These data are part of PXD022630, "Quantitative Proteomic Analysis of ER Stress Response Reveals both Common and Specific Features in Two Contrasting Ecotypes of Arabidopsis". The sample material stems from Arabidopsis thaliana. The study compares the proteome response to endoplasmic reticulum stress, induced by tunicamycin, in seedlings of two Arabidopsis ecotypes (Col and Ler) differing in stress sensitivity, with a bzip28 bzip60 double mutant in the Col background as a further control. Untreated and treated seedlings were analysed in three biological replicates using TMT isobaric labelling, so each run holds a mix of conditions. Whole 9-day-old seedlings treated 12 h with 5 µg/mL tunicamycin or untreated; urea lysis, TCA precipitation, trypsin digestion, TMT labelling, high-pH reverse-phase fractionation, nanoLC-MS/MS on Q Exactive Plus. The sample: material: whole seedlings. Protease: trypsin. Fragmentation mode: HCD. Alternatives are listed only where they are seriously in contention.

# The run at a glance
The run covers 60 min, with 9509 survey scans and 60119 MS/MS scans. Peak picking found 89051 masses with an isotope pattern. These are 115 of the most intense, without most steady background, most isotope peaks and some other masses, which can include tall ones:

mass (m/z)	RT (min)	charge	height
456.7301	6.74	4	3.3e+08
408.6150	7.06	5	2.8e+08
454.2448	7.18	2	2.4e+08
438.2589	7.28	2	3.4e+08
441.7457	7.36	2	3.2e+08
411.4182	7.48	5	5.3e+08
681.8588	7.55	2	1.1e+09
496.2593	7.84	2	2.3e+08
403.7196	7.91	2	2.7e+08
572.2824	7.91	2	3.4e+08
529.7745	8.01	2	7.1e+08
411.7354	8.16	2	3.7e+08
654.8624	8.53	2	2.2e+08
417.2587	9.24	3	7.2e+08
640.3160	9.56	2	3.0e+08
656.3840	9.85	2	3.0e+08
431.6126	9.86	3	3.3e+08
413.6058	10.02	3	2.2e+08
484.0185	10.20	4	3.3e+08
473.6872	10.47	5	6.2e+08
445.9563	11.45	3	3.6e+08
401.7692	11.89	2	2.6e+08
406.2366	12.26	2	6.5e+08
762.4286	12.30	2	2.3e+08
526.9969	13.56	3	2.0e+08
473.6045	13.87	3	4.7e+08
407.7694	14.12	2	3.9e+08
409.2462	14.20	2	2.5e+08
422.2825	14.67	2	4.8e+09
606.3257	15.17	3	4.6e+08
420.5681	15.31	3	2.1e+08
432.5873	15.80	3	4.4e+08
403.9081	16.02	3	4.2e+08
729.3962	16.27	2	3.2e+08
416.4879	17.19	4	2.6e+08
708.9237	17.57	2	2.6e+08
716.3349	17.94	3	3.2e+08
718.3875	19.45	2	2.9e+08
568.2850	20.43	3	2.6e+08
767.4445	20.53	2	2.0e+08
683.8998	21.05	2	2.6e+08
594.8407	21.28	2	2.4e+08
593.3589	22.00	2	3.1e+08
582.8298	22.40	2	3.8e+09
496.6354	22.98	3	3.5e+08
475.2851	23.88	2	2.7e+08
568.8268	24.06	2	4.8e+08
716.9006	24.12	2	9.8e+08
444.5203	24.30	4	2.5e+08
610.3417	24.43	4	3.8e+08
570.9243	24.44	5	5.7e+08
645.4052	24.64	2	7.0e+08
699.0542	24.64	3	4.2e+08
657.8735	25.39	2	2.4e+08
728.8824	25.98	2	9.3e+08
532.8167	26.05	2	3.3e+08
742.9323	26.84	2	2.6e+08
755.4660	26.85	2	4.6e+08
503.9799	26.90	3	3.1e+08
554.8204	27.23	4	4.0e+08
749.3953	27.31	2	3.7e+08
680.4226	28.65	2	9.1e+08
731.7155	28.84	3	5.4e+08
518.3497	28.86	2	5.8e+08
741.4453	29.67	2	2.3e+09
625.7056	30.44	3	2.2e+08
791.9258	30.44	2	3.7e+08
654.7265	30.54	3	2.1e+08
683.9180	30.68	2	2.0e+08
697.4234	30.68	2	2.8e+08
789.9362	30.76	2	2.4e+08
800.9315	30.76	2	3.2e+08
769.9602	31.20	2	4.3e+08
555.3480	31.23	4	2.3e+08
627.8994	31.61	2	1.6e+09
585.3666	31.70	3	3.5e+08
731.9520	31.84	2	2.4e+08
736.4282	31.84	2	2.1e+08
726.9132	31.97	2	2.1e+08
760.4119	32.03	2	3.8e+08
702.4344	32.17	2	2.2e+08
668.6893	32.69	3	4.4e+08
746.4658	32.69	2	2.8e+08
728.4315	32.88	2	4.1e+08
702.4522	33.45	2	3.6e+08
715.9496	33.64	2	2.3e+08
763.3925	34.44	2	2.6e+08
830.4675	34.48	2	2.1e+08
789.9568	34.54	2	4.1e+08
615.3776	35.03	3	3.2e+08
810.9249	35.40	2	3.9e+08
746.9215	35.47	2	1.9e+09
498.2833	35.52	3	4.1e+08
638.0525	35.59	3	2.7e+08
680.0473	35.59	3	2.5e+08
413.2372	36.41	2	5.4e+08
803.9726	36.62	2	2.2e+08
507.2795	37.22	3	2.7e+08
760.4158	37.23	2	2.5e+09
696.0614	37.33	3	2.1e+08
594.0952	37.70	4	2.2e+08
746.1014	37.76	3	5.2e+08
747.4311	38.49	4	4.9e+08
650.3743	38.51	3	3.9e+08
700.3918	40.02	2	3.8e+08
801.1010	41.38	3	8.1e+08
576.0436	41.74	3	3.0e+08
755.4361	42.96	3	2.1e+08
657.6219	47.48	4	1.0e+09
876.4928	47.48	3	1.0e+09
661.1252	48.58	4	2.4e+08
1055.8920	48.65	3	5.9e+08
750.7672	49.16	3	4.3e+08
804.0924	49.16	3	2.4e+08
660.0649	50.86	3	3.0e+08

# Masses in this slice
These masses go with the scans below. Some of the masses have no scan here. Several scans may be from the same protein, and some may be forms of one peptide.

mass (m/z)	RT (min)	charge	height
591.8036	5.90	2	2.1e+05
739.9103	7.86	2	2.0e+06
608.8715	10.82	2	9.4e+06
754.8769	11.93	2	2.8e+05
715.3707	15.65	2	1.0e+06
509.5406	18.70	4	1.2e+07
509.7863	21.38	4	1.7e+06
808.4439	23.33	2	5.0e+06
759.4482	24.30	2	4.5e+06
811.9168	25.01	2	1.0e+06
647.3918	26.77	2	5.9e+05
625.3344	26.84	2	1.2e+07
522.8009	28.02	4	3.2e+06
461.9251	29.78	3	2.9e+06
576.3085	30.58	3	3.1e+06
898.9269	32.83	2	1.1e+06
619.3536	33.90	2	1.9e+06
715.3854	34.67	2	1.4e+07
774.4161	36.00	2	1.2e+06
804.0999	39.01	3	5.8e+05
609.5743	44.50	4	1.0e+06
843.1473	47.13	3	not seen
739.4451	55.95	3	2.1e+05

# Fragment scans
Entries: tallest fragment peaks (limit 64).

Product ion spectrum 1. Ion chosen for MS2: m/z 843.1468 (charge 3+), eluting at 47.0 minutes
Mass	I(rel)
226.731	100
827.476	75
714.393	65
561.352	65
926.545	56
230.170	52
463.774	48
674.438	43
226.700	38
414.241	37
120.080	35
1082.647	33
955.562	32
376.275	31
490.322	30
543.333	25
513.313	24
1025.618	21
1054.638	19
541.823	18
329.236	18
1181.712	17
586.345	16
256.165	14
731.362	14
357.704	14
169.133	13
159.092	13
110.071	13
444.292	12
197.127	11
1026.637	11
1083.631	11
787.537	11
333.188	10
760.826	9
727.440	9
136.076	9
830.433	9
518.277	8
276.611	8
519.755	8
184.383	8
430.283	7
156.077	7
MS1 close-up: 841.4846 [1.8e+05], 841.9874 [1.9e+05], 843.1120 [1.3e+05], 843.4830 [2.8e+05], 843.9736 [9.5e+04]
Peptide matches: {"(+229.16)-ALGDQLVVGVVSDEEIIANK(+229.16)": "99%"}
Matched peaks:
mz,ion
230.170,tag ion
256.165,internal VVG
376.275,y1
490.322,y2
561.352,y3
586.345,b4
674.438,y4
714.393,b5
787.537,y5
827.476,b6
926.545,b7
1025.618,b8
1026.637,b8 iso1
1054.638,a9
1082.647,b9
1181.712,b10

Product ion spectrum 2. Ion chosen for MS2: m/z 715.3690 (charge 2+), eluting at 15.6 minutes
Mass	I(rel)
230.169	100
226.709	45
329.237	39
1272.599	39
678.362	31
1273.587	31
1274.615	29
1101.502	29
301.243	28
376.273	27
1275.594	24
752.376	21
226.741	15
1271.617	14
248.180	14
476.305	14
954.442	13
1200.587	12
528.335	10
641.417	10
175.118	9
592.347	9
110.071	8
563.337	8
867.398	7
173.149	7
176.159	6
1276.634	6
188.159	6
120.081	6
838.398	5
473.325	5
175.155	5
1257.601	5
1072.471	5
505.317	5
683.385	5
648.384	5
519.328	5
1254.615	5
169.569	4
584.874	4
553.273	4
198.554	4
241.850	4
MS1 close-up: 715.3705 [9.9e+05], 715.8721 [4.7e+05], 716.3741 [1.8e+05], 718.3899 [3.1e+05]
Peptide matches: {"(+229.16)-VFSDC(+57.02)SEK(+229.16)": "99%"}
Matched peaks:
mz,ion
120.081,immonium F
230.169,tag ion
301.243,a1
329.237,b1
376.273,y1
476.305,b2
505.317,y2
563.337,b3
592.347,y3
678.362,b4
752.376,y4
838.398,b5
867.398,y5
954.442,y6
1101.502,y7

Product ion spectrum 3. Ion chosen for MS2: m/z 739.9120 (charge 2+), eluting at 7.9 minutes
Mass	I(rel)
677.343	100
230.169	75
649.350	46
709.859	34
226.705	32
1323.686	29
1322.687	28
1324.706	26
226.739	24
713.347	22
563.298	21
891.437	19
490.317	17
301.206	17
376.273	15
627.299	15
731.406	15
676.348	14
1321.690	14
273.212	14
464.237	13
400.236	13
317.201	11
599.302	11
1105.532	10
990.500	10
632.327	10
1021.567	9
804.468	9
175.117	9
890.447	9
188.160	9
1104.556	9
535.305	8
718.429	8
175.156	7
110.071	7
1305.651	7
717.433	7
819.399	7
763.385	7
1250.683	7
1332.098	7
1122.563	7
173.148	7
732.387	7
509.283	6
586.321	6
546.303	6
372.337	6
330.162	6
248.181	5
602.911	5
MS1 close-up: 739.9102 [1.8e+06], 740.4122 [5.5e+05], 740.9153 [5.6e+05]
Peptide matches: {"(+229.16)-ATGSESGAVNK(+229.16)": "90%"}
Matched peaks:
mz,ion
230.169,tag ion
273.212,a1
301.206,b1
376.273,y1
490.317,y2
546.303,b4
717.433,y5
731.406,parent-NH3++
804.468,y6
819.399,b7
890.447,b8

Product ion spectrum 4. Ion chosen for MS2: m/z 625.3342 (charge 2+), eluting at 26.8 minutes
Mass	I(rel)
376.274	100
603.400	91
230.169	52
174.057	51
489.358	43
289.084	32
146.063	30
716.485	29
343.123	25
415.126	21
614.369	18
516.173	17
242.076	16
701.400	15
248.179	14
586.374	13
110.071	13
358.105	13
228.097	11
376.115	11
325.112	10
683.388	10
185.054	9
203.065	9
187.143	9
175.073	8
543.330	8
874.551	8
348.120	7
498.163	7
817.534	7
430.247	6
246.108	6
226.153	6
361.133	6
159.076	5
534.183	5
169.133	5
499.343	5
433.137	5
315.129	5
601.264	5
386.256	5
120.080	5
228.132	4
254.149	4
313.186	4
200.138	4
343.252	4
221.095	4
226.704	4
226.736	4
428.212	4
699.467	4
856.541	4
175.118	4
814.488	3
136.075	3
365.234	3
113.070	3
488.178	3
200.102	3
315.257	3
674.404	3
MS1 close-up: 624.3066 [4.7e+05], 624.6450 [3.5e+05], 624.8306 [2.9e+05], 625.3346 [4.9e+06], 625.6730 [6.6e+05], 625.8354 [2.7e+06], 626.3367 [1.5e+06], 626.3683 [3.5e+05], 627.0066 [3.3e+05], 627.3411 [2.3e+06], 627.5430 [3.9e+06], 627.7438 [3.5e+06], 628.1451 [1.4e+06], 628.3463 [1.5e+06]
Peptide matches: {"(+42.01)-MDSGTINIK(+229.16)": "99%"}
Matched peaks:
mz,ion
146.063,a1
159.076,internal GT
174.057,b1
175.073,internal DS-CO
185.054,internal DS-H2O
200.138,internal IN-CO
203.065,internal DS
228.097,internal SGT-H2O
228.132,internal IN
230.169,tag ion
246.108,internal SGT
289.084,b2
348.120,a3
358.105,b3-H2O
361.133,internal DSGT
376.115,b3
376.274,y1
415.126,b4-H2O
433.137,b4
489.358,y2
516.173,b5-H2O
534.183,b5
586.374,y3-NH3
603.400,y3
716.485,y4
817.534,y5
856.541,y6-H2O
874.551,y6

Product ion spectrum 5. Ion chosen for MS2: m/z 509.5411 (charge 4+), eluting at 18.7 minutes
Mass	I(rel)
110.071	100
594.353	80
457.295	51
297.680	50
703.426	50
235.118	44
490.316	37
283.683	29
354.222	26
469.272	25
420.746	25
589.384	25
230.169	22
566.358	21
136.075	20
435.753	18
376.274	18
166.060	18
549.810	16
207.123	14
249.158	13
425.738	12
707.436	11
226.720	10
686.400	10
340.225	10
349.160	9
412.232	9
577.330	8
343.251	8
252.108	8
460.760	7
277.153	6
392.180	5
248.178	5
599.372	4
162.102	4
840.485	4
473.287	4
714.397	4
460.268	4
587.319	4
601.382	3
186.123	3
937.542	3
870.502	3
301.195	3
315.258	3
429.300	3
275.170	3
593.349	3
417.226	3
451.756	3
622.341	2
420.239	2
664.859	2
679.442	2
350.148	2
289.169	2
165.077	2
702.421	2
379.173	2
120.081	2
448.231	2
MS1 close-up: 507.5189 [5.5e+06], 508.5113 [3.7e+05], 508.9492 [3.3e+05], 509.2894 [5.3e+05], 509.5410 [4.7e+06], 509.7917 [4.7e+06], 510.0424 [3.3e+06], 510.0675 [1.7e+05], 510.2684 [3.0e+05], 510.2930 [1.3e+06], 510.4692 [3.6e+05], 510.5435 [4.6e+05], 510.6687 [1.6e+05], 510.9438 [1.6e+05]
Peptide matches: {"(+229.16)-INHIYIDPHNVNK(+229.16)": "99%"}
Matched peaks:
mz,ion
110.071,immonium H
136.075,immonium Y
207.123,internal PH-CO
230.169,tag ion
235.118,internal PH
249.158,internal IY-CO
252.108,internal NH
277.153,internal IY
289.169,b3-NH3++
297.680,b3++
315.258,a1
343.251,b1
349.160,internal PHN
350.148,internal DPH
354.222,b4++
376.274,y1
392.180,internal YID
412.232,y5-NH3++
420.746,y5++
429.300,a2
435.753,b5++
448.231,internal PHNV
457.295,b2
460.760,y6-NH3++
469.272,y6++
473.287,y2-NH3
490.316,y2
549.810,b7++
566.358,a3
577.330,b3-NH3
589.384,y3
594.353,b3
664.859,y9++
679.442,a4
686.400,y4-NH3
703.426,y4
707.436,b4
840.485,y5
870.502,b5
937.542,y6

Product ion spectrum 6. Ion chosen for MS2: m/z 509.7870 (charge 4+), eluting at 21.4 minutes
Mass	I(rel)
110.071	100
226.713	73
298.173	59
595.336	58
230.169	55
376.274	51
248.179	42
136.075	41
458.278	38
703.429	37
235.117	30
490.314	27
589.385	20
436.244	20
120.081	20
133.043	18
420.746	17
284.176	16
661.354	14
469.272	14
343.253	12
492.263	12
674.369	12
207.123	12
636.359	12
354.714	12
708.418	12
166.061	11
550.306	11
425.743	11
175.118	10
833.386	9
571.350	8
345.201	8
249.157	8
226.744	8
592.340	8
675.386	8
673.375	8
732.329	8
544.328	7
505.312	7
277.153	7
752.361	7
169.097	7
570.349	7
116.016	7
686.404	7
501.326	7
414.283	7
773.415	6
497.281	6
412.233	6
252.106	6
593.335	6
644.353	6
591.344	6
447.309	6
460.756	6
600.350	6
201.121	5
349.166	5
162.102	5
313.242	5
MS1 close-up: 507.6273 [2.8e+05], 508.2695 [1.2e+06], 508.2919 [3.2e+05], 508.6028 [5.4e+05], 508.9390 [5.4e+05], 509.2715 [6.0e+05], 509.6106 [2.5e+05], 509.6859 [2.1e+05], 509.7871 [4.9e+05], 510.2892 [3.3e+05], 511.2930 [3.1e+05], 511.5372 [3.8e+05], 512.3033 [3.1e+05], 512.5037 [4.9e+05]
Relative to scan 5, this peptide measures about 0.98 Da heavier. Shared peaks include scan 5's b1, y1, y2, y3, y4, y5++ and y6++. Shifted by that mass, divided by the ion's charge: scan 5's b2 to 458.278, b3 to 595.336, b3++ to 298.173, b4 to 708.418, b4++ to 354.714.
Peptide matches: {"(+229.16)-IN(+0.98)HIYIDPHNVNK(+229.16)": "99%"}
Matched peaks:
mz,ion
110.071,immonium H
136.075,immonium Y
207.123,internal PH-CO
230.169,tag ion
235.117,internal PH
249.157,internal IY-CO
252.106,internal HN
277.153,internal IY
298.173,b3++
343.253,b1
349.166,internal PHN
354.714,b4++
376.274,y1
412.233,y5-NH3++
420.746,y5++
436.244,b5++
458.278,b2
460.756,y6-NH3++
469.272,y6++
490.314,y2
550.306,b7++
589.385,y3
595.336,b3
686.404,y4-NH3
703.429,y4
708.418,b4

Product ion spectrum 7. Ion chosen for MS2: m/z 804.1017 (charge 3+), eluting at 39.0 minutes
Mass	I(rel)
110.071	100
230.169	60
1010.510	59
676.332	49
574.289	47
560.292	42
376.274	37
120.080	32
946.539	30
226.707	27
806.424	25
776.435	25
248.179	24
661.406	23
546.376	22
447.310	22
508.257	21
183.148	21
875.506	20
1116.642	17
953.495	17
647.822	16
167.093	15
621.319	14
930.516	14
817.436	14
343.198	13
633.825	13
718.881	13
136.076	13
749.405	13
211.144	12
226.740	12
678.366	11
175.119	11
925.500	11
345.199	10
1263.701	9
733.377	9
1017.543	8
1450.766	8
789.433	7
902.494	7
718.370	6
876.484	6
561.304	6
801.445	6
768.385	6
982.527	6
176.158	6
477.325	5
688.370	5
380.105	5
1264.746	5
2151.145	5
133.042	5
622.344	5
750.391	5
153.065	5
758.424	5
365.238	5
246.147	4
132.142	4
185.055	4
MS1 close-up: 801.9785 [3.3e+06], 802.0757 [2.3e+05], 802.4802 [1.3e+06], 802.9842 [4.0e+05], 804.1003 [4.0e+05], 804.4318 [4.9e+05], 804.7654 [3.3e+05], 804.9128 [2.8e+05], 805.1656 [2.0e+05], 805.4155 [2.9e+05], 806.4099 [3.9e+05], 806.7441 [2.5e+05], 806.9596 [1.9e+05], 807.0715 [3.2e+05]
Peptide matches: {"(+229.16)-YDIGAGFGHFGIAVDDVAK(+229.16)": "90%"}
Matched peaks:
mz,ion
110.071,immonium H
120.080,immonium F
136.076,immonium Y
230.169,tag ion
365.238,a1
376.274,y1
447.310,y2
508.257,b2
546.376,y3
574.289,b9++
647.822,b10++
661.406,y4
676.332,b11++
678.366,b4
749.405,b5
758.424,y5-H2O
768.385,b13++
776.435,y5
806.424,b6
875.506,y6
925.500,a7
946.539,y7
953.495,b7
982.527,a8
1010.510,b8
1116.642,y9
1263.701,y10
Further peaks fit a co-eluting peptide: (+229.16)-DFEPVLSM(+15.99)TPLN, charge 2, m/z 804.41; its peaks: y2 246.147, y3 343.198, b5 817.436, b6 930.516, b7 1017.543

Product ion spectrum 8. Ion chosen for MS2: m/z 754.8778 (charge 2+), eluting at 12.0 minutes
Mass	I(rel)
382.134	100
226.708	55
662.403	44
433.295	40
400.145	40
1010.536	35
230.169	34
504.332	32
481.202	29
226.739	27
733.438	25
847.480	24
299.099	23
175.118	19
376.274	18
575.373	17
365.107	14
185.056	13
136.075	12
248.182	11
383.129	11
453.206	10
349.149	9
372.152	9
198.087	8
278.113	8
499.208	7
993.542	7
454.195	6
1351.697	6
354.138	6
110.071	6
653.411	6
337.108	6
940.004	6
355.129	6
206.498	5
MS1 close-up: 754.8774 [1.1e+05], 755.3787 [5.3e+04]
Peptide matches: unassigned

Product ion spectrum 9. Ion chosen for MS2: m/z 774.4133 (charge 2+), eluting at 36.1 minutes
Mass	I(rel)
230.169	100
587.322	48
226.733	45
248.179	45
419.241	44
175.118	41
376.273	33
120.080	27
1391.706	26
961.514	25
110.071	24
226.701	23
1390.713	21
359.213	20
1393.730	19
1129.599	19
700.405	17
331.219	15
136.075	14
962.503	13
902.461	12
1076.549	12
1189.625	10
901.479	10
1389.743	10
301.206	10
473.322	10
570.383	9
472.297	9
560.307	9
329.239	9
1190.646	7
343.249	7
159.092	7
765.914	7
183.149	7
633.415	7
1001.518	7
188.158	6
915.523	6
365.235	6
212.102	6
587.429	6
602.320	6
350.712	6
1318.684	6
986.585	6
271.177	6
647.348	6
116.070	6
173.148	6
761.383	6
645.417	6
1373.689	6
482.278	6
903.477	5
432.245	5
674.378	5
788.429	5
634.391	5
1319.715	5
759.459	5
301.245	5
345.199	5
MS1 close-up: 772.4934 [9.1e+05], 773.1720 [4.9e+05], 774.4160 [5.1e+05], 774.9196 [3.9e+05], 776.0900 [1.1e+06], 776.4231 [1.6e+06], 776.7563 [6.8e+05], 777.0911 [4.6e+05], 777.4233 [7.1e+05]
Peptide matches: {"(+229.16)-EIDISNIDMLR": "99%"}
Matched peaks:
mz,ion
175.118,y1
230.169,tag ion
271.177,y2-NH3
331.219,a1
359.213,b1
419.241,y3
472.297,b2
587.322,b3
647.348,y5
700.405,b4
761.383,y6
765.914,parent-NH3++
901.479,b6
961.514,y8
962.503,y8 iso1
1076.549,y9
1129.599,b8
1189.625,y10
1190.646,y10 iso1
1373.689,b10

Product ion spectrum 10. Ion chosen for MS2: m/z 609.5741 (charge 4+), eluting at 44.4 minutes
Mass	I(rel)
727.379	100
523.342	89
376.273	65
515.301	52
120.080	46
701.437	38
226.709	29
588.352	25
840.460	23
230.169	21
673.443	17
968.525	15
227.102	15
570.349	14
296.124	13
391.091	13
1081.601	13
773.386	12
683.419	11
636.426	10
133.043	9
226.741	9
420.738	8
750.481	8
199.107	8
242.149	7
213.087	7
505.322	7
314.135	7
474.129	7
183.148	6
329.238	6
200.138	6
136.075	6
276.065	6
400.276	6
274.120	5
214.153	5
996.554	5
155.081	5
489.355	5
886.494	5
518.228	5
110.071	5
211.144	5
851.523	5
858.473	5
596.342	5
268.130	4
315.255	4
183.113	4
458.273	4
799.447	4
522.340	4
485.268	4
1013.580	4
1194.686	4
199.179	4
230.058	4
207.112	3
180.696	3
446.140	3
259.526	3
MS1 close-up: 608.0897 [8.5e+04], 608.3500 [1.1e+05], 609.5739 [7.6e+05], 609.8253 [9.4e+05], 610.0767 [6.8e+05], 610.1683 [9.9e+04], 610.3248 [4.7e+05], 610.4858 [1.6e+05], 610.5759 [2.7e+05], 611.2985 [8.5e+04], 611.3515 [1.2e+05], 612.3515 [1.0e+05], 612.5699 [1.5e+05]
Peptide matches: {"(+229.16)-VADPDIQLIC(+57.02)DDTNIFK(+229.16)": "99%"}
Matched peaks:
mz,ion
120.080,immonium F
133.043,immonium C(cam)
213.087,internal DP
214.153,internal IQ-CO
230.169,tag ion
242.149,internal IQ
274.120,internal IC(+57.02)
276.065,internal C(+57.02)D
329.238,b1
376.273,y1
391.091,internal C(+57.02)DD
400.276,b2
515.301,b3
523.342,y2
636.426,y3
727.379,b5
750.481,y4
840.460,b6
851.523,y5
968.525,b7
1081.601,b8
1194.686,b9

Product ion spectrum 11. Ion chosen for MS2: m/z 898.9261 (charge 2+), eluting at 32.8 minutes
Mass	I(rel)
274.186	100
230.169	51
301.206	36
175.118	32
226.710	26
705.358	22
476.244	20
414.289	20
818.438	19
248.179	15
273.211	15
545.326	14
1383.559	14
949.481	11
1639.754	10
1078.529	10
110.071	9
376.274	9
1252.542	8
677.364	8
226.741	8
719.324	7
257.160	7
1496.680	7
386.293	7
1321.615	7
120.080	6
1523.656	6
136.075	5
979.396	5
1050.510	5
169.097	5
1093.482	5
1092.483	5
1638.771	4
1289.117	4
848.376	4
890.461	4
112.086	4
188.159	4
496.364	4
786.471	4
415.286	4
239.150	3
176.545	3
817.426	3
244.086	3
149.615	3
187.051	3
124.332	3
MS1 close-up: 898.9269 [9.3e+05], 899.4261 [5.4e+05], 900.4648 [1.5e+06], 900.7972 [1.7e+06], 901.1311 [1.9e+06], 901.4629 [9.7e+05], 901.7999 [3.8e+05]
Peptide matches: {"(+229.16)-AIMC(+57.02)LMEQDSDVR": "99%"}
Matched peaks:
mz,ion
112.086,immonium R-NH3
175.118,y1
230.169,tag ion
257.160,y2-NH3
273.211,a1
274.186,y2
301.206,b1
386.293,a2
414.289,b2
415.286,b2 iso1
476.244,y4
545.326,b3
677.364,a4
705.358,b4
719.324,y6
818.438,b5
848.376,y7
949.481,b6
979.396,y8
1078.529,b7
1092.483,y9
1093.482,y9 iso1
1252.542,y10
1321.615,b9
1383.559,y11
1496.680,y12
1523.656,b11

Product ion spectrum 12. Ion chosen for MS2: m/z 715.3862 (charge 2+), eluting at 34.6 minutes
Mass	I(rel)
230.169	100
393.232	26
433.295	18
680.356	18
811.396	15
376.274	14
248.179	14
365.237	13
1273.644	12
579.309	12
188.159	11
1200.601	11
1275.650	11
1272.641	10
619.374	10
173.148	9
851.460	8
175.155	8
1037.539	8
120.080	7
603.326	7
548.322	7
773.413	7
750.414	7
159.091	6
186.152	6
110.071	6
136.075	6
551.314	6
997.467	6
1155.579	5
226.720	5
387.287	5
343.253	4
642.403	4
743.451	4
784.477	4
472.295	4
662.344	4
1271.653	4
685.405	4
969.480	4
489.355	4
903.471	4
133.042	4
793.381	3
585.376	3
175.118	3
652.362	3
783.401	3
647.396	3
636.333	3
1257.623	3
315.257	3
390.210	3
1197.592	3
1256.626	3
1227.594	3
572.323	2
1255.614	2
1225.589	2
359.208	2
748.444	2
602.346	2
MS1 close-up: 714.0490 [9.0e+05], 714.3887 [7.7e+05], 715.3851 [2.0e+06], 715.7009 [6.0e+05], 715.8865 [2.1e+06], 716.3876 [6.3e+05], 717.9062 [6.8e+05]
Peptide matches: no reliable match

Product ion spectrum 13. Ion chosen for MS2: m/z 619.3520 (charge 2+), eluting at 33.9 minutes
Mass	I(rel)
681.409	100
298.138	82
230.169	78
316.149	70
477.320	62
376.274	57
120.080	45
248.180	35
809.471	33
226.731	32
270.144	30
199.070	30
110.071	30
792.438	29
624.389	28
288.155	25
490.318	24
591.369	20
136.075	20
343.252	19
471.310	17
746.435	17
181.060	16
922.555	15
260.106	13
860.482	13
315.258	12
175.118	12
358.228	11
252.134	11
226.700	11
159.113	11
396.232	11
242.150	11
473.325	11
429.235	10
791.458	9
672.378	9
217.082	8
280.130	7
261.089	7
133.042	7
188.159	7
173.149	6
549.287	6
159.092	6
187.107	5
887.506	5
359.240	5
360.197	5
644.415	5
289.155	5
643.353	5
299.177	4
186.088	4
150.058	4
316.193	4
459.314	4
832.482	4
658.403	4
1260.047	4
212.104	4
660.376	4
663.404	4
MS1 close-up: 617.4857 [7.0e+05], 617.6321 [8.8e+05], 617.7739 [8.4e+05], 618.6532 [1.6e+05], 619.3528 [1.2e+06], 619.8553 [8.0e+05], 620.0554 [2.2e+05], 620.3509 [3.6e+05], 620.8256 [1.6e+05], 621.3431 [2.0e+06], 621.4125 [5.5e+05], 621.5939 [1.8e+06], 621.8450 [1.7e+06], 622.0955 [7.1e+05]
Peptide matches: {"(+42.01)-SSVLQGFTK(+229.16)": "99%"}
Matched peaks:
mz,ion
120.080,immonium F
159.113,internal SV-CO
186.088,internal QG
187.107,internal SV
199.070,b2-H2O
217.082,b2
230.169,tag ion
242.150,internal LQ
288.155,a3
289.155,a3 iso1
298.138,b3-H2O
316.149,b3
376.274,y1
396.232,y5-H2O++
429.235,b4
459.314,y2-H2O
477.320,y2
624.389,y3
663.404,y4-H2O
681.409,y4
791.458,y5-H2O
792.438,y5-NH3
809.471,y5
922.555,y6

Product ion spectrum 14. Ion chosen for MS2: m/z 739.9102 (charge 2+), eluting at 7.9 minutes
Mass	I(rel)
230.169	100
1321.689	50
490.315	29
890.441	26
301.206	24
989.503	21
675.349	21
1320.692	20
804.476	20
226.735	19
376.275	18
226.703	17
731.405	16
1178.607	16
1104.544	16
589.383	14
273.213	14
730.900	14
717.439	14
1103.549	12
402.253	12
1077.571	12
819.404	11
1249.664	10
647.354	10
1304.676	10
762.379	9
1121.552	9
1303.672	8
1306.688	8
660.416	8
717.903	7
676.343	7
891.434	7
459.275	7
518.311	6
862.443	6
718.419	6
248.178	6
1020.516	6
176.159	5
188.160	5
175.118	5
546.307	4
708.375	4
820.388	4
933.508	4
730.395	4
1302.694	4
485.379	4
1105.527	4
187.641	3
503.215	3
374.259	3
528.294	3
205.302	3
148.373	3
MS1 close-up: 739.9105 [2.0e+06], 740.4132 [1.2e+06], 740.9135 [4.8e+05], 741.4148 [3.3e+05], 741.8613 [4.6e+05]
Same precursor as scan 3 and at about the same time. Recurring here: scan 3's b1, b4, b7, b8, y1, y2, y5 and y6.
Peptide matches: {"(+229.16)-ATGSESGAVNK(+229.16)": "99%"}
Matched peaks:
mz,ion
230.169,tag ion
273.213,a1
301.206,b1
374.259,a2
376.275,y1
402.253,b2
459.275,b3
490.315,y2
518.311,a4
528.294,b4-H2O
546.307,b4
589.383,y3
647.354,a5
660.416,y4
675.349,b5
676.343,b5 iso1
717.439,y5
730.900,parent-H2O++
731.405,parent-NH3++
762.379,b6
804.476,y6
819.404,b7
862.443,a8
890.441,b8
891.434,b8 iso1
933.508,y7
989.503,b9
1077.571,y9
1103.549,b10
1104.544,b10 iso1
1178.607,y10

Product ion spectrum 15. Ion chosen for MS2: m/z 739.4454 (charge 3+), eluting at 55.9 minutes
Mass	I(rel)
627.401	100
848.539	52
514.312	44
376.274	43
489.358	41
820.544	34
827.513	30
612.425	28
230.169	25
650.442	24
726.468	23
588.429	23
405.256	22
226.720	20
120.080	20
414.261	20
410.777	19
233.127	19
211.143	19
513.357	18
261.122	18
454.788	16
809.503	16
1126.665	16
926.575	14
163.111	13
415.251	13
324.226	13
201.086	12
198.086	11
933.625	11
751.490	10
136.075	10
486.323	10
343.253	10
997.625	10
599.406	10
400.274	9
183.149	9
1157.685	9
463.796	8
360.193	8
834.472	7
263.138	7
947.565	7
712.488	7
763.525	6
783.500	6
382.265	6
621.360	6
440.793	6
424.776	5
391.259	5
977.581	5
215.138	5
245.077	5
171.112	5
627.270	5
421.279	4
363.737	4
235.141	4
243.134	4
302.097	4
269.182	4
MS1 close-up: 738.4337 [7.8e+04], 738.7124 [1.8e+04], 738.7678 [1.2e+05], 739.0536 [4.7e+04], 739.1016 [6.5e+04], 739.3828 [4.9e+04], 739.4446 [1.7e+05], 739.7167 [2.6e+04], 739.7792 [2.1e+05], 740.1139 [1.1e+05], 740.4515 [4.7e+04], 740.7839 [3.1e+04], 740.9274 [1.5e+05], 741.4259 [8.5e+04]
Peptide matches: {"(+229.16)-GILVNTVAELEPYVLK(+229.16)": "99%"}
Matched peaks:
mz,ion
136.075,immonium Y
230.169,tag ion
360.193,internal PYV
376.274,y1
382.265,b2-H2O
400.274,b2
424.776,y5++
489.358,y2
513.357,b3
588.429,y3
612.425,b4
726.468,b5
751.490,y4
809.503,b6-H2O
827.513,b6
848.539,y5
926.575,b7
977.581,y6
997.625,b8
1126.665,b9

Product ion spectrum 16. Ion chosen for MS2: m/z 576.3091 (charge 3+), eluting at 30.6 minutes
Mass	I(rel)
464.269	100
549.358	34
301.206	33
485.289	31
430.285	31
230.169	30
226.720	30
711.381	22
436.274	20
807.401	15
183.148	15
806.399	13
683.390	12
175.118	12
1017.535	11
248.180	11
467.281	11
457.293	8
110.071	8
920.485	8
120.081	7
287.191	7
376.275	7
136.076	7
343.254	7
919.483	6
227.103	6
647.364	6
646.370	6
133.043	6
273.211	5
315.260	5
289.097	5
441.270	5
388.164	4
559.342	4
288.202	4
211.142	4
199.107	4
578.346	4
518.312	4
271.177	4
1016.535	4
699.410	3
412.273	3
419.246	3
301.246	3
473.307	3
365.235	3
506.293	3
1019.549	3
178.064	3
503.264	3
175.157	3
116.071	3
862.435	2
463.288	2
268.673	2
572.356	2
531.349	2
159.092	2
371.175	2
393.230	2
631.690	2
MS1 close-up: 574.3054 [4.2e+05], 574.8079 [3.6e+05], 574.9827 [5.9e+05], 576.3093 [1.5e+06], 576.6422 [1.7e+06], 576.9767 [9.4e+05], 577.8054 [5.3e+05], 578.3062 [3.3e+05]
Peptide matches: {"(+229.16)-GPTPEPLC(+57.02)QVMLR": "99%"}
Matched peaks:
mz,ion
133.043,immonium C(cam)
175.118,y1
230.169,tag ion
271.177,y2-NH3
287.191,b1
288.202,y2
371.175,internal PLC(+57.02)
388.164,internal C(+57.02)QV
419.246,y3
457.293,a3
467.281,b3-H2O
485.289,b3
518.312,y4
646.370,y5
683.390,a5
711.381,b5
806.399,y6
919.483,y7
1016.535,y8

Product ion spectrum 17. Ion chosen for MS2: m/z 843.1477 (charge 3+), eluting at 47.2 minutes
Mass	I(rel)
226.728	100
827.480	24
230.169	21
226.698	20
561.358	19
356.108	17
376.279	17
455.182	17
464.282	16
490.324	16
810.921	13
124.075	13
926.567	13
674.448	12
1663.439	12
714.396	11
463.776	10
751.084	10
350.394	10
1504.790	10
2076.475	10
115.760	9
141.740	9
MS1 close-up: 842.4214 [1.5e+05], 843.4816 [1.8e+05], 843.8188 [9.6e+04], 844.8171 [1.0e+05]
The same precursor as scan 1 and at about the same time. Recurring here: scan 1's b5, b6, y1, y2, y3 and y4.
Peptide matches: {"(+229.16)-ALGDQLVVGVVSDEEIIANK(+229.16)": "90%"}
Matched peaks:
mz,ion
230.169,tag ion
376.279,y1
490.324,y2
561.358,y3
674.448,y4
714.396,b5
827.480,b6
926.567,b7

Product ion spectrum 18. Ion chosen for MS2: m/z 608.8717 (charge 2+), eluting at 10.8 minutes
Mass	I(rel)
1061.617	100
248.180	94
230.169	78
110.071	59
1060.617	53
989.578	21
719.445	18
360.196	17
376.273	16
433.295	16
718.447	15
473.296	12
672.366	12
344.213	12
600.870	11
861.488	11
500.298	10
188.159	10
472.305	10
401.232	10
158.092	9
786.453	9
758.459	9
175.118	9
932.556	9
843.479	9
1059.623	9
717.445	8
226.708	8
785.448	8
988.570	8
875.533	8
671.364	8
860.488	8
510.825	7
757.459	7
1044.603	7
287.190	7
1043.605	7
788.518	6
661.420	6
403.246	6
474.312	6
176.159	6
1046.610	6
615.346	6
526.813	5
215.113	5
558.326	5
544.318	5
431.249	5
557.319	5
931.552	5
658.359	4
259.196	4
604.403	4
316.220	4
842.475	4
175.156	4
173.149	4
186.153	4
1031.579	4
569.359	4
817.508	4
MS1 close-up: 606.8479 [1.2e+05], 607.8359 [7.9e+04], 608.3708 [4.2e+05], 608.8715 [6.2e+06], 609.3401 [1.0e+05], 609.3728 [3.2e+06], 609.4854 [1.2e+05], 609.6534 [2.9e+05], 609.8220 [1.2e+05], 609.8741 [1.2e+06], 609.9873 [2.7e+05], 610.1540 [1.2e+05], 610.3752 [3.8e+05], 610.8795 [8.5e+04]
Peptide matches: {"(+229.16)-GGGVGGGIGK(+229.16)": "90%"}
Matched peaks:
mz,ion
230.169,tag ion
259.196,a1
287.190,b1
316.220,a2
344.213,b2
376.273,y1
401.232,b3
433.295,y2
472.305,a4
500.298,b4
557.319,b5
671.364,b7
717.445,y6

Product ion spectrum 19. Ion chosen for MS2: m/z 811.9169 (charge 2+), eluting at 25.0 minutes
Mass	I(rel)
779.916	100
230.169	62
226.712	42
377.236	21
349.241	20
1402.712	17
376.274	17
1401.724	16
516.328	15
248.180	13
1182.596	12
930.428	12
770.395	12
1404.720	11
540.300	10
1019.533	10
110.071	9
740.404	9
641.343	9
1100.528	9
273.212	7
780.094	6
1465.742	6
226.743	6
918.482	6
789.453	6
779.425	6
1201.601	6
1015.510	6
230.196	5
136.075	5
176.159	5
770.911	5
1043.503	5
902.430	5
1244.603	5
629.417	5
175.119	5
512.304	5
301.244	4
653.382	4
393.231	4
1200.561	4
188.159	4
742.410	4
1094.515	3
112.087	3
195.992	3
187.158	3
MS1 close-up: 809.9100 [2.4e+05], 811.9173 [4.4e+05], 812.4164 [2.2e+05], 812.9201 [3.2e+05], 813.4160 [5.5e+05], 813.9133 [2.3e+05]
Peptide matches: {"(+229.16)-FYTEC(+57.02)LGM(+15.99)K(+229.16)": "99%"}
Matched peaks:
mz,ion
136.075,immonium Y
230.169,tag ion
349.241,a1
376.274,y1
377.236,b1
512.304,a2
516.328,y3-CH4SO
540.300,b2
629.417,y4-CH4SO
641.343,b3
770.395,b4
779.916,parent-CH4SO++
789.453,y5-CH4SO
902.430,a5
918.482,y6-CH4SO
930.428,b5
1015.510,a6
1019.533,y7-CH4SO
1043.503,b6
1100.528,b7
1182.596,y8-CH4SO

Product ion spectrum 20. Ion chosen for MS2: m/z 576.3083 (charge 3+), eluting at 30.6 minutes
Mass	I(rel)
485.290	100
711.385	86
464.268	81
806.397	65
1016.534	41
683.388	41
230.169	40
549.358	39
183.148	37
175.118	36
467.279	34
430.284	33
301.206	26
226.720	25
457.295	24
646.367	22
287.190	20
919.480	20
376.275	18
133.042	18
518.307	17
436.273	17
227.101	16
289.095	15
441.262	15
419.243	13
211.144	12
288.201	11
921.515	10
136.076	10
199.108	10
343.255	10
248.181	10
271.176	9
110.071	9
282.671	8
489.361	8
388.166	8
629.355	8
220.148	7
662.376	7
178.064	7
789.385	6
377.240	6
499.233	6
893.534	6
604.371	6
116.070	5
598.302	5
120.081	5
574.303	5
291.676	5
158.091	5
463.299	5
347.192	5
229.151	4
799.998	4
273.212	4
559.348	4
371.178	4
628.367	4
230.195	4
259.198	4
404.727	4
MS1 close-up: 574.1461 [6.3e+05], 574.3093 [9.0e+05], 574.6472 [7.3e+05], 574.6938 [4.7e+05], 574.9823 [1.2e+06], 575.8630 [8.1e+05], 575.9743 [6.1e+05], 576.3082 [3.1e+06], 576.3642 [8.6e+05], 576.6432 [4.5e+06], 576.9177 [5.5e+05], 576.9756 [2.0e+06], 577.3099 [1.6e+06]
Same precursor as scan 16 and at about the same time. Shared peaks include that scan's y1, y2, y3, y4, y5, y6, y7 and y8.
Peptide matches: {"(+229.16)-GPTPEPLC(+57.02)QVMLR": "99%"}
Matched peaks:
mz,ion
133.042,immonium C(cam)
158.091,y1-NH3
175.118,y1
183.148,internal PL-CO
199.108,internal PT
211.144,internal PL
227.101,internal PE
230.169,tag ion
259.198,a1
271.176,y2-NH3
287.190,b1
288.201,y2
289.095,internal C(+57.02)Q
371.178,internal PLC(+57.02)
388.166,internal C(+57.02)QV
419.243,y3
457.295,a3
467.279,b3-H2O
485.290,b3
499.233,internal PLC(+57.02)Q
518.307,y4
598.302,internal PLC(+57.02)QV
646.367,y5
683.388,a5
711.385,b5
806.397,y6
893.534,a7
919.480,y7
921.515,b7
1016.534,y8

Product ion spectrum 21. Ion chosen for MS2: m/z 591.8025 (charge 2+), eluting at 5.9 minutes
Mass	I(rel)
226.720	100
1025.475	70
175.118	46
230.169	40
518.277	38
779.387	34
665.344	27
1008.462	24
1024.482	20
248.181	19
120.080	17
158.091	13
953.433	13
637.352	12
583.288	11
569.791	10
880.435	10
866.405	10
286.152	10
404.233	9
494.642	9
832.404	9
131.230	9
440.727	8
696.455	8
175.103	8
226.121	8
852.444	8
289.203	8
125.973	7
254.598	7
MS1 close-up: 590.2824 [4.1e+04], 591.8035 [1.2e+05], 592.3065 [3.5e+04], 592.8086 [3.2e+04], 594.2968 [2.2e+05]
Peptide matches: {"(+229.16)-SSNFNTQR": "99%"}
Matched peaks:
mz,ion
120.080,immonium F
158.091,y1-NH3
175.118,y1
230.169,tag ion
286.152,y2-NH3
289.203,a1
404.233,b2
518.277,b3
583.288,parent-NH3++
637.352,a4
665.344,b4
779.387,b5
852.444,a6
866.405,y7
880.435,b6

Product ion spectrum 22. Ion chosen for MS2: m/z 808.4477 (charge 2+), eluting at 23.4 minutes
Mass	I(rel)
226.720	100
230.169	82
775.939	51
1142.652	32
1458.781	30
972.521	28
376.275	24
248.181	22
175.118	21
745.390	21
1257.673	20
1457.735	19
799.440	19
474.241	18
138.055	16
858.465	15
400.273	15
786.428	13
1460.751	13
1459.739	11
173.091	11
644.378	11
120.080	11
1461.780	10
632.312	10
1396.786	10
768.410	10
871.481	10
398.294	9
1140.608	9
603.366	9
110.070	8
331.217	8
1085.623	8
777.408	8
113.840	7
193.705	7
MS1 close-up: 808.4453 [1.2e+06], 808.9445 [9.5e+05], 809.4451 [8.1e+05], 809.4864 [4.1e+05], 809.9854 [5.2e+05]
Peptide matches: {"(+229.16)-EDGTLLNPAITSR": "90%"}
Matched peaks:
mz,ion
175.118,y1
230.169,tag ion
331.217,a1
474.241,b2
632.312,b4
644.378,y6
745.390,b5
799.440,parent-H2O++
858.465,b6
871.481,y8
972.521,b7
1085.623,y10
1140.608,b9
1142.652,y11
1257.673,y12

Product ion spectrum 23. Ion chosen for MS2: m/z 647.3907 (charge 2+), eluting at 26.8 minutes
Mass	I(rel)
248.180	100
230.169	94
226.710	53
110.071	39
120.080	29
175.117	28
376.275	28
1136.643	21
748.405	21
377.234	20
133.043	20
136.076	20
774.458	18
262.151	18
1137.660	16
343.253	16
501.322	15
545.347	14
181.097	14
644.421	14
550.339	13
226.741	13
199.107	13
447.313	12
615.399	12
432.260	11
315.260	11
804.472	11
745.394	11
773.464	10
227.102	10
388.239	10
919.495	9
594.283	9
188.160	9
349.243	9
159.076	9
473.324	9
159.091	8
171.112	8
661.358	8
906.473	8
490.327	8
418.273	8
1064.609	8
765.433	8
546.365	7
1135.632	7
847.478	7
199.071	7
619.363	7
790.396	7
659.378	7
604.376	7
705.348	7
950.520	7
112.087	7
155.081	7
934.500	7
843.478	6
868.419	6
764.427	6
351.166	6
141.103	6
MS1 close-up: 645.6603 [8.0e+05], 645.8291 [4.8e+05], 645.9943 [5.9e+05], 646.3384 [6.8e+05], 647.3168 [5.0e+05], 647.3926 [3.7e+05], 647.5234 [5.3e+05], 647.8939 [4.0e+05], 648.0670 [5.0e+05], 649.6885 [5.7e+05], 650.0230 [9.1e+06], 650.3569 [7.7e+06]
Peptide matches: {"(+229.16)-FIEEVAK(+229.16)": "95%"}
Matched peaks:
mz,ion
120.080,immonium F
230.169,tag ion
349.243,a1
376.275,y1
377.234,b1
447.313,y2
490.327,b2
546.365,y3
619.363,b3
748.405,b4
804.472,y5
847.478,b5

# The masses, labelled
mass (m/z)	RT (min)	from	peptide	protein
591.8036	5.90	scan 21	(+229.16)-SSNFNTQR	MUR1 (or a close relative)
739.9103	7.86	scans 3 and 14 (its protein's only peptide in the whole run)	(+229.16)-ATGSESGAVNK(+229.16)	hypothetical protein (A0A7G2EF54) (rests on one peptide)
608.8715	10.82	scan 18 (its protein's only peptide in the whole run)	(+229.16)-GGGVGGGIGK(+229.16)	KRATOS (rests on one peptide)
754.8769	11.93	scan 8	unknown	-
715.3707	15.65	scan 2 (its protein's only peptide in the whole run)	(+229.16)-VFSDC(+57.02)SEK(+229.16)	CYP97B3 (rests on one peptide)
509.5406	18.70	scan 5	(+229.16)-INHIYIDPHNVNK(+229.16)	MUR1
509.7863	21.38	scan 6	(+229.16)-IN(+0.98)HIYIDPHNVNK(+229.16)	MUR1
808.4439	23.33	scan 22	(+229.16)-EDGTLLNPAITSR	SRP19
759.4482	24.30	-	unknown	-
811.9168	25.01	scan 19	(+229.16)-FYTEC(+57.02)LGM(+15.99)K(+229.16)	At1g67280
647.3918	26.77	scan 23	(+229.16)-FIEEVAK(+229.16)	UGT71B7
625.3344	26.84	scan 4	(+42.01)-MDSGTINIK(+229.16)	SRP19
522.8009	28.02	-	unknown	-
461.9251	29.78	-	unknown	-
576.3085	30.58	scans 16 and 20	(+229.16)-GPTPEPLC(+57.02)QVMLR	At1g67280
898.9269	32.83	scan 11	(+229.16)-AIMC(+57.02)LMEQDSDVR	UGT71B7
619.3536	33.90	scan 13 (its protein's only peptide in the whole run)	(+42.01)-SSVLQGFTK(+229.16)	At1g25520 (rests on one peptide)
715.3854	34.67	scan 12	unknown	-
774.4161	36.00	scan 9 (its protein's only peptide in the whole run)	(+229.16)-EIDISNIDMLR	Pectin lyase-like superfamily protein (A0A1I9LN94) (rests on one peptide)
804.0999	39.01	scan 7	(+229.16)-YDIGAGFGHFGIAVDDVAK(+229.16)	At1g67280
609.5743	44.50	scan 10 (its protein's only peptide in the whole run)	(+229.16)-VADPDIQLIC(+57.02)DDTNIFK(+229.16)	PEX4 (rests on one peptide)
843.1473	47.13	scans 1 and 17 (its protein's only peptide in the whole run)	(+229.16)-ALGDQLVVGVVSDEEIIANK(+229.16)	PECT1 (rests on one peptide)
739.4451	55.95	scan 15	(+229.16)-GILVNTVAELEPYVLK(+229.16)	UGT71B7

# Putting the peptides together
- Scans 4 and 22: 2 peptides of Signal recognition particle 19 kDa protein (SRP19, Q943Z6). These scans cover residues 1-9 and 81-93 of its 145 residues.
- Scans 5, 6 and 21: 2 peptides of GDP-mannose 4,6 dehydratase 2 (MUR1, P93031). These scans cover residues 62-82 of its 373 residues. 1 of the peptides could also come from a close relative.
- Scans 7, 16, 19 and 20: 3 peptides of Probable lactoylglutathione lyase, chloroplastic (At1g67280, Q8W593). These scans cover residues 105-113, 152-170 and 213-225 of its 350 residues.
- Scans 11, 15 and 23: 3 peptides of UDP-glycosyltransferase 71B7 (UGT71B7, Q9LSY5). These scans cover residues 216-231, 435-447 and 474-480 of its 495 residues.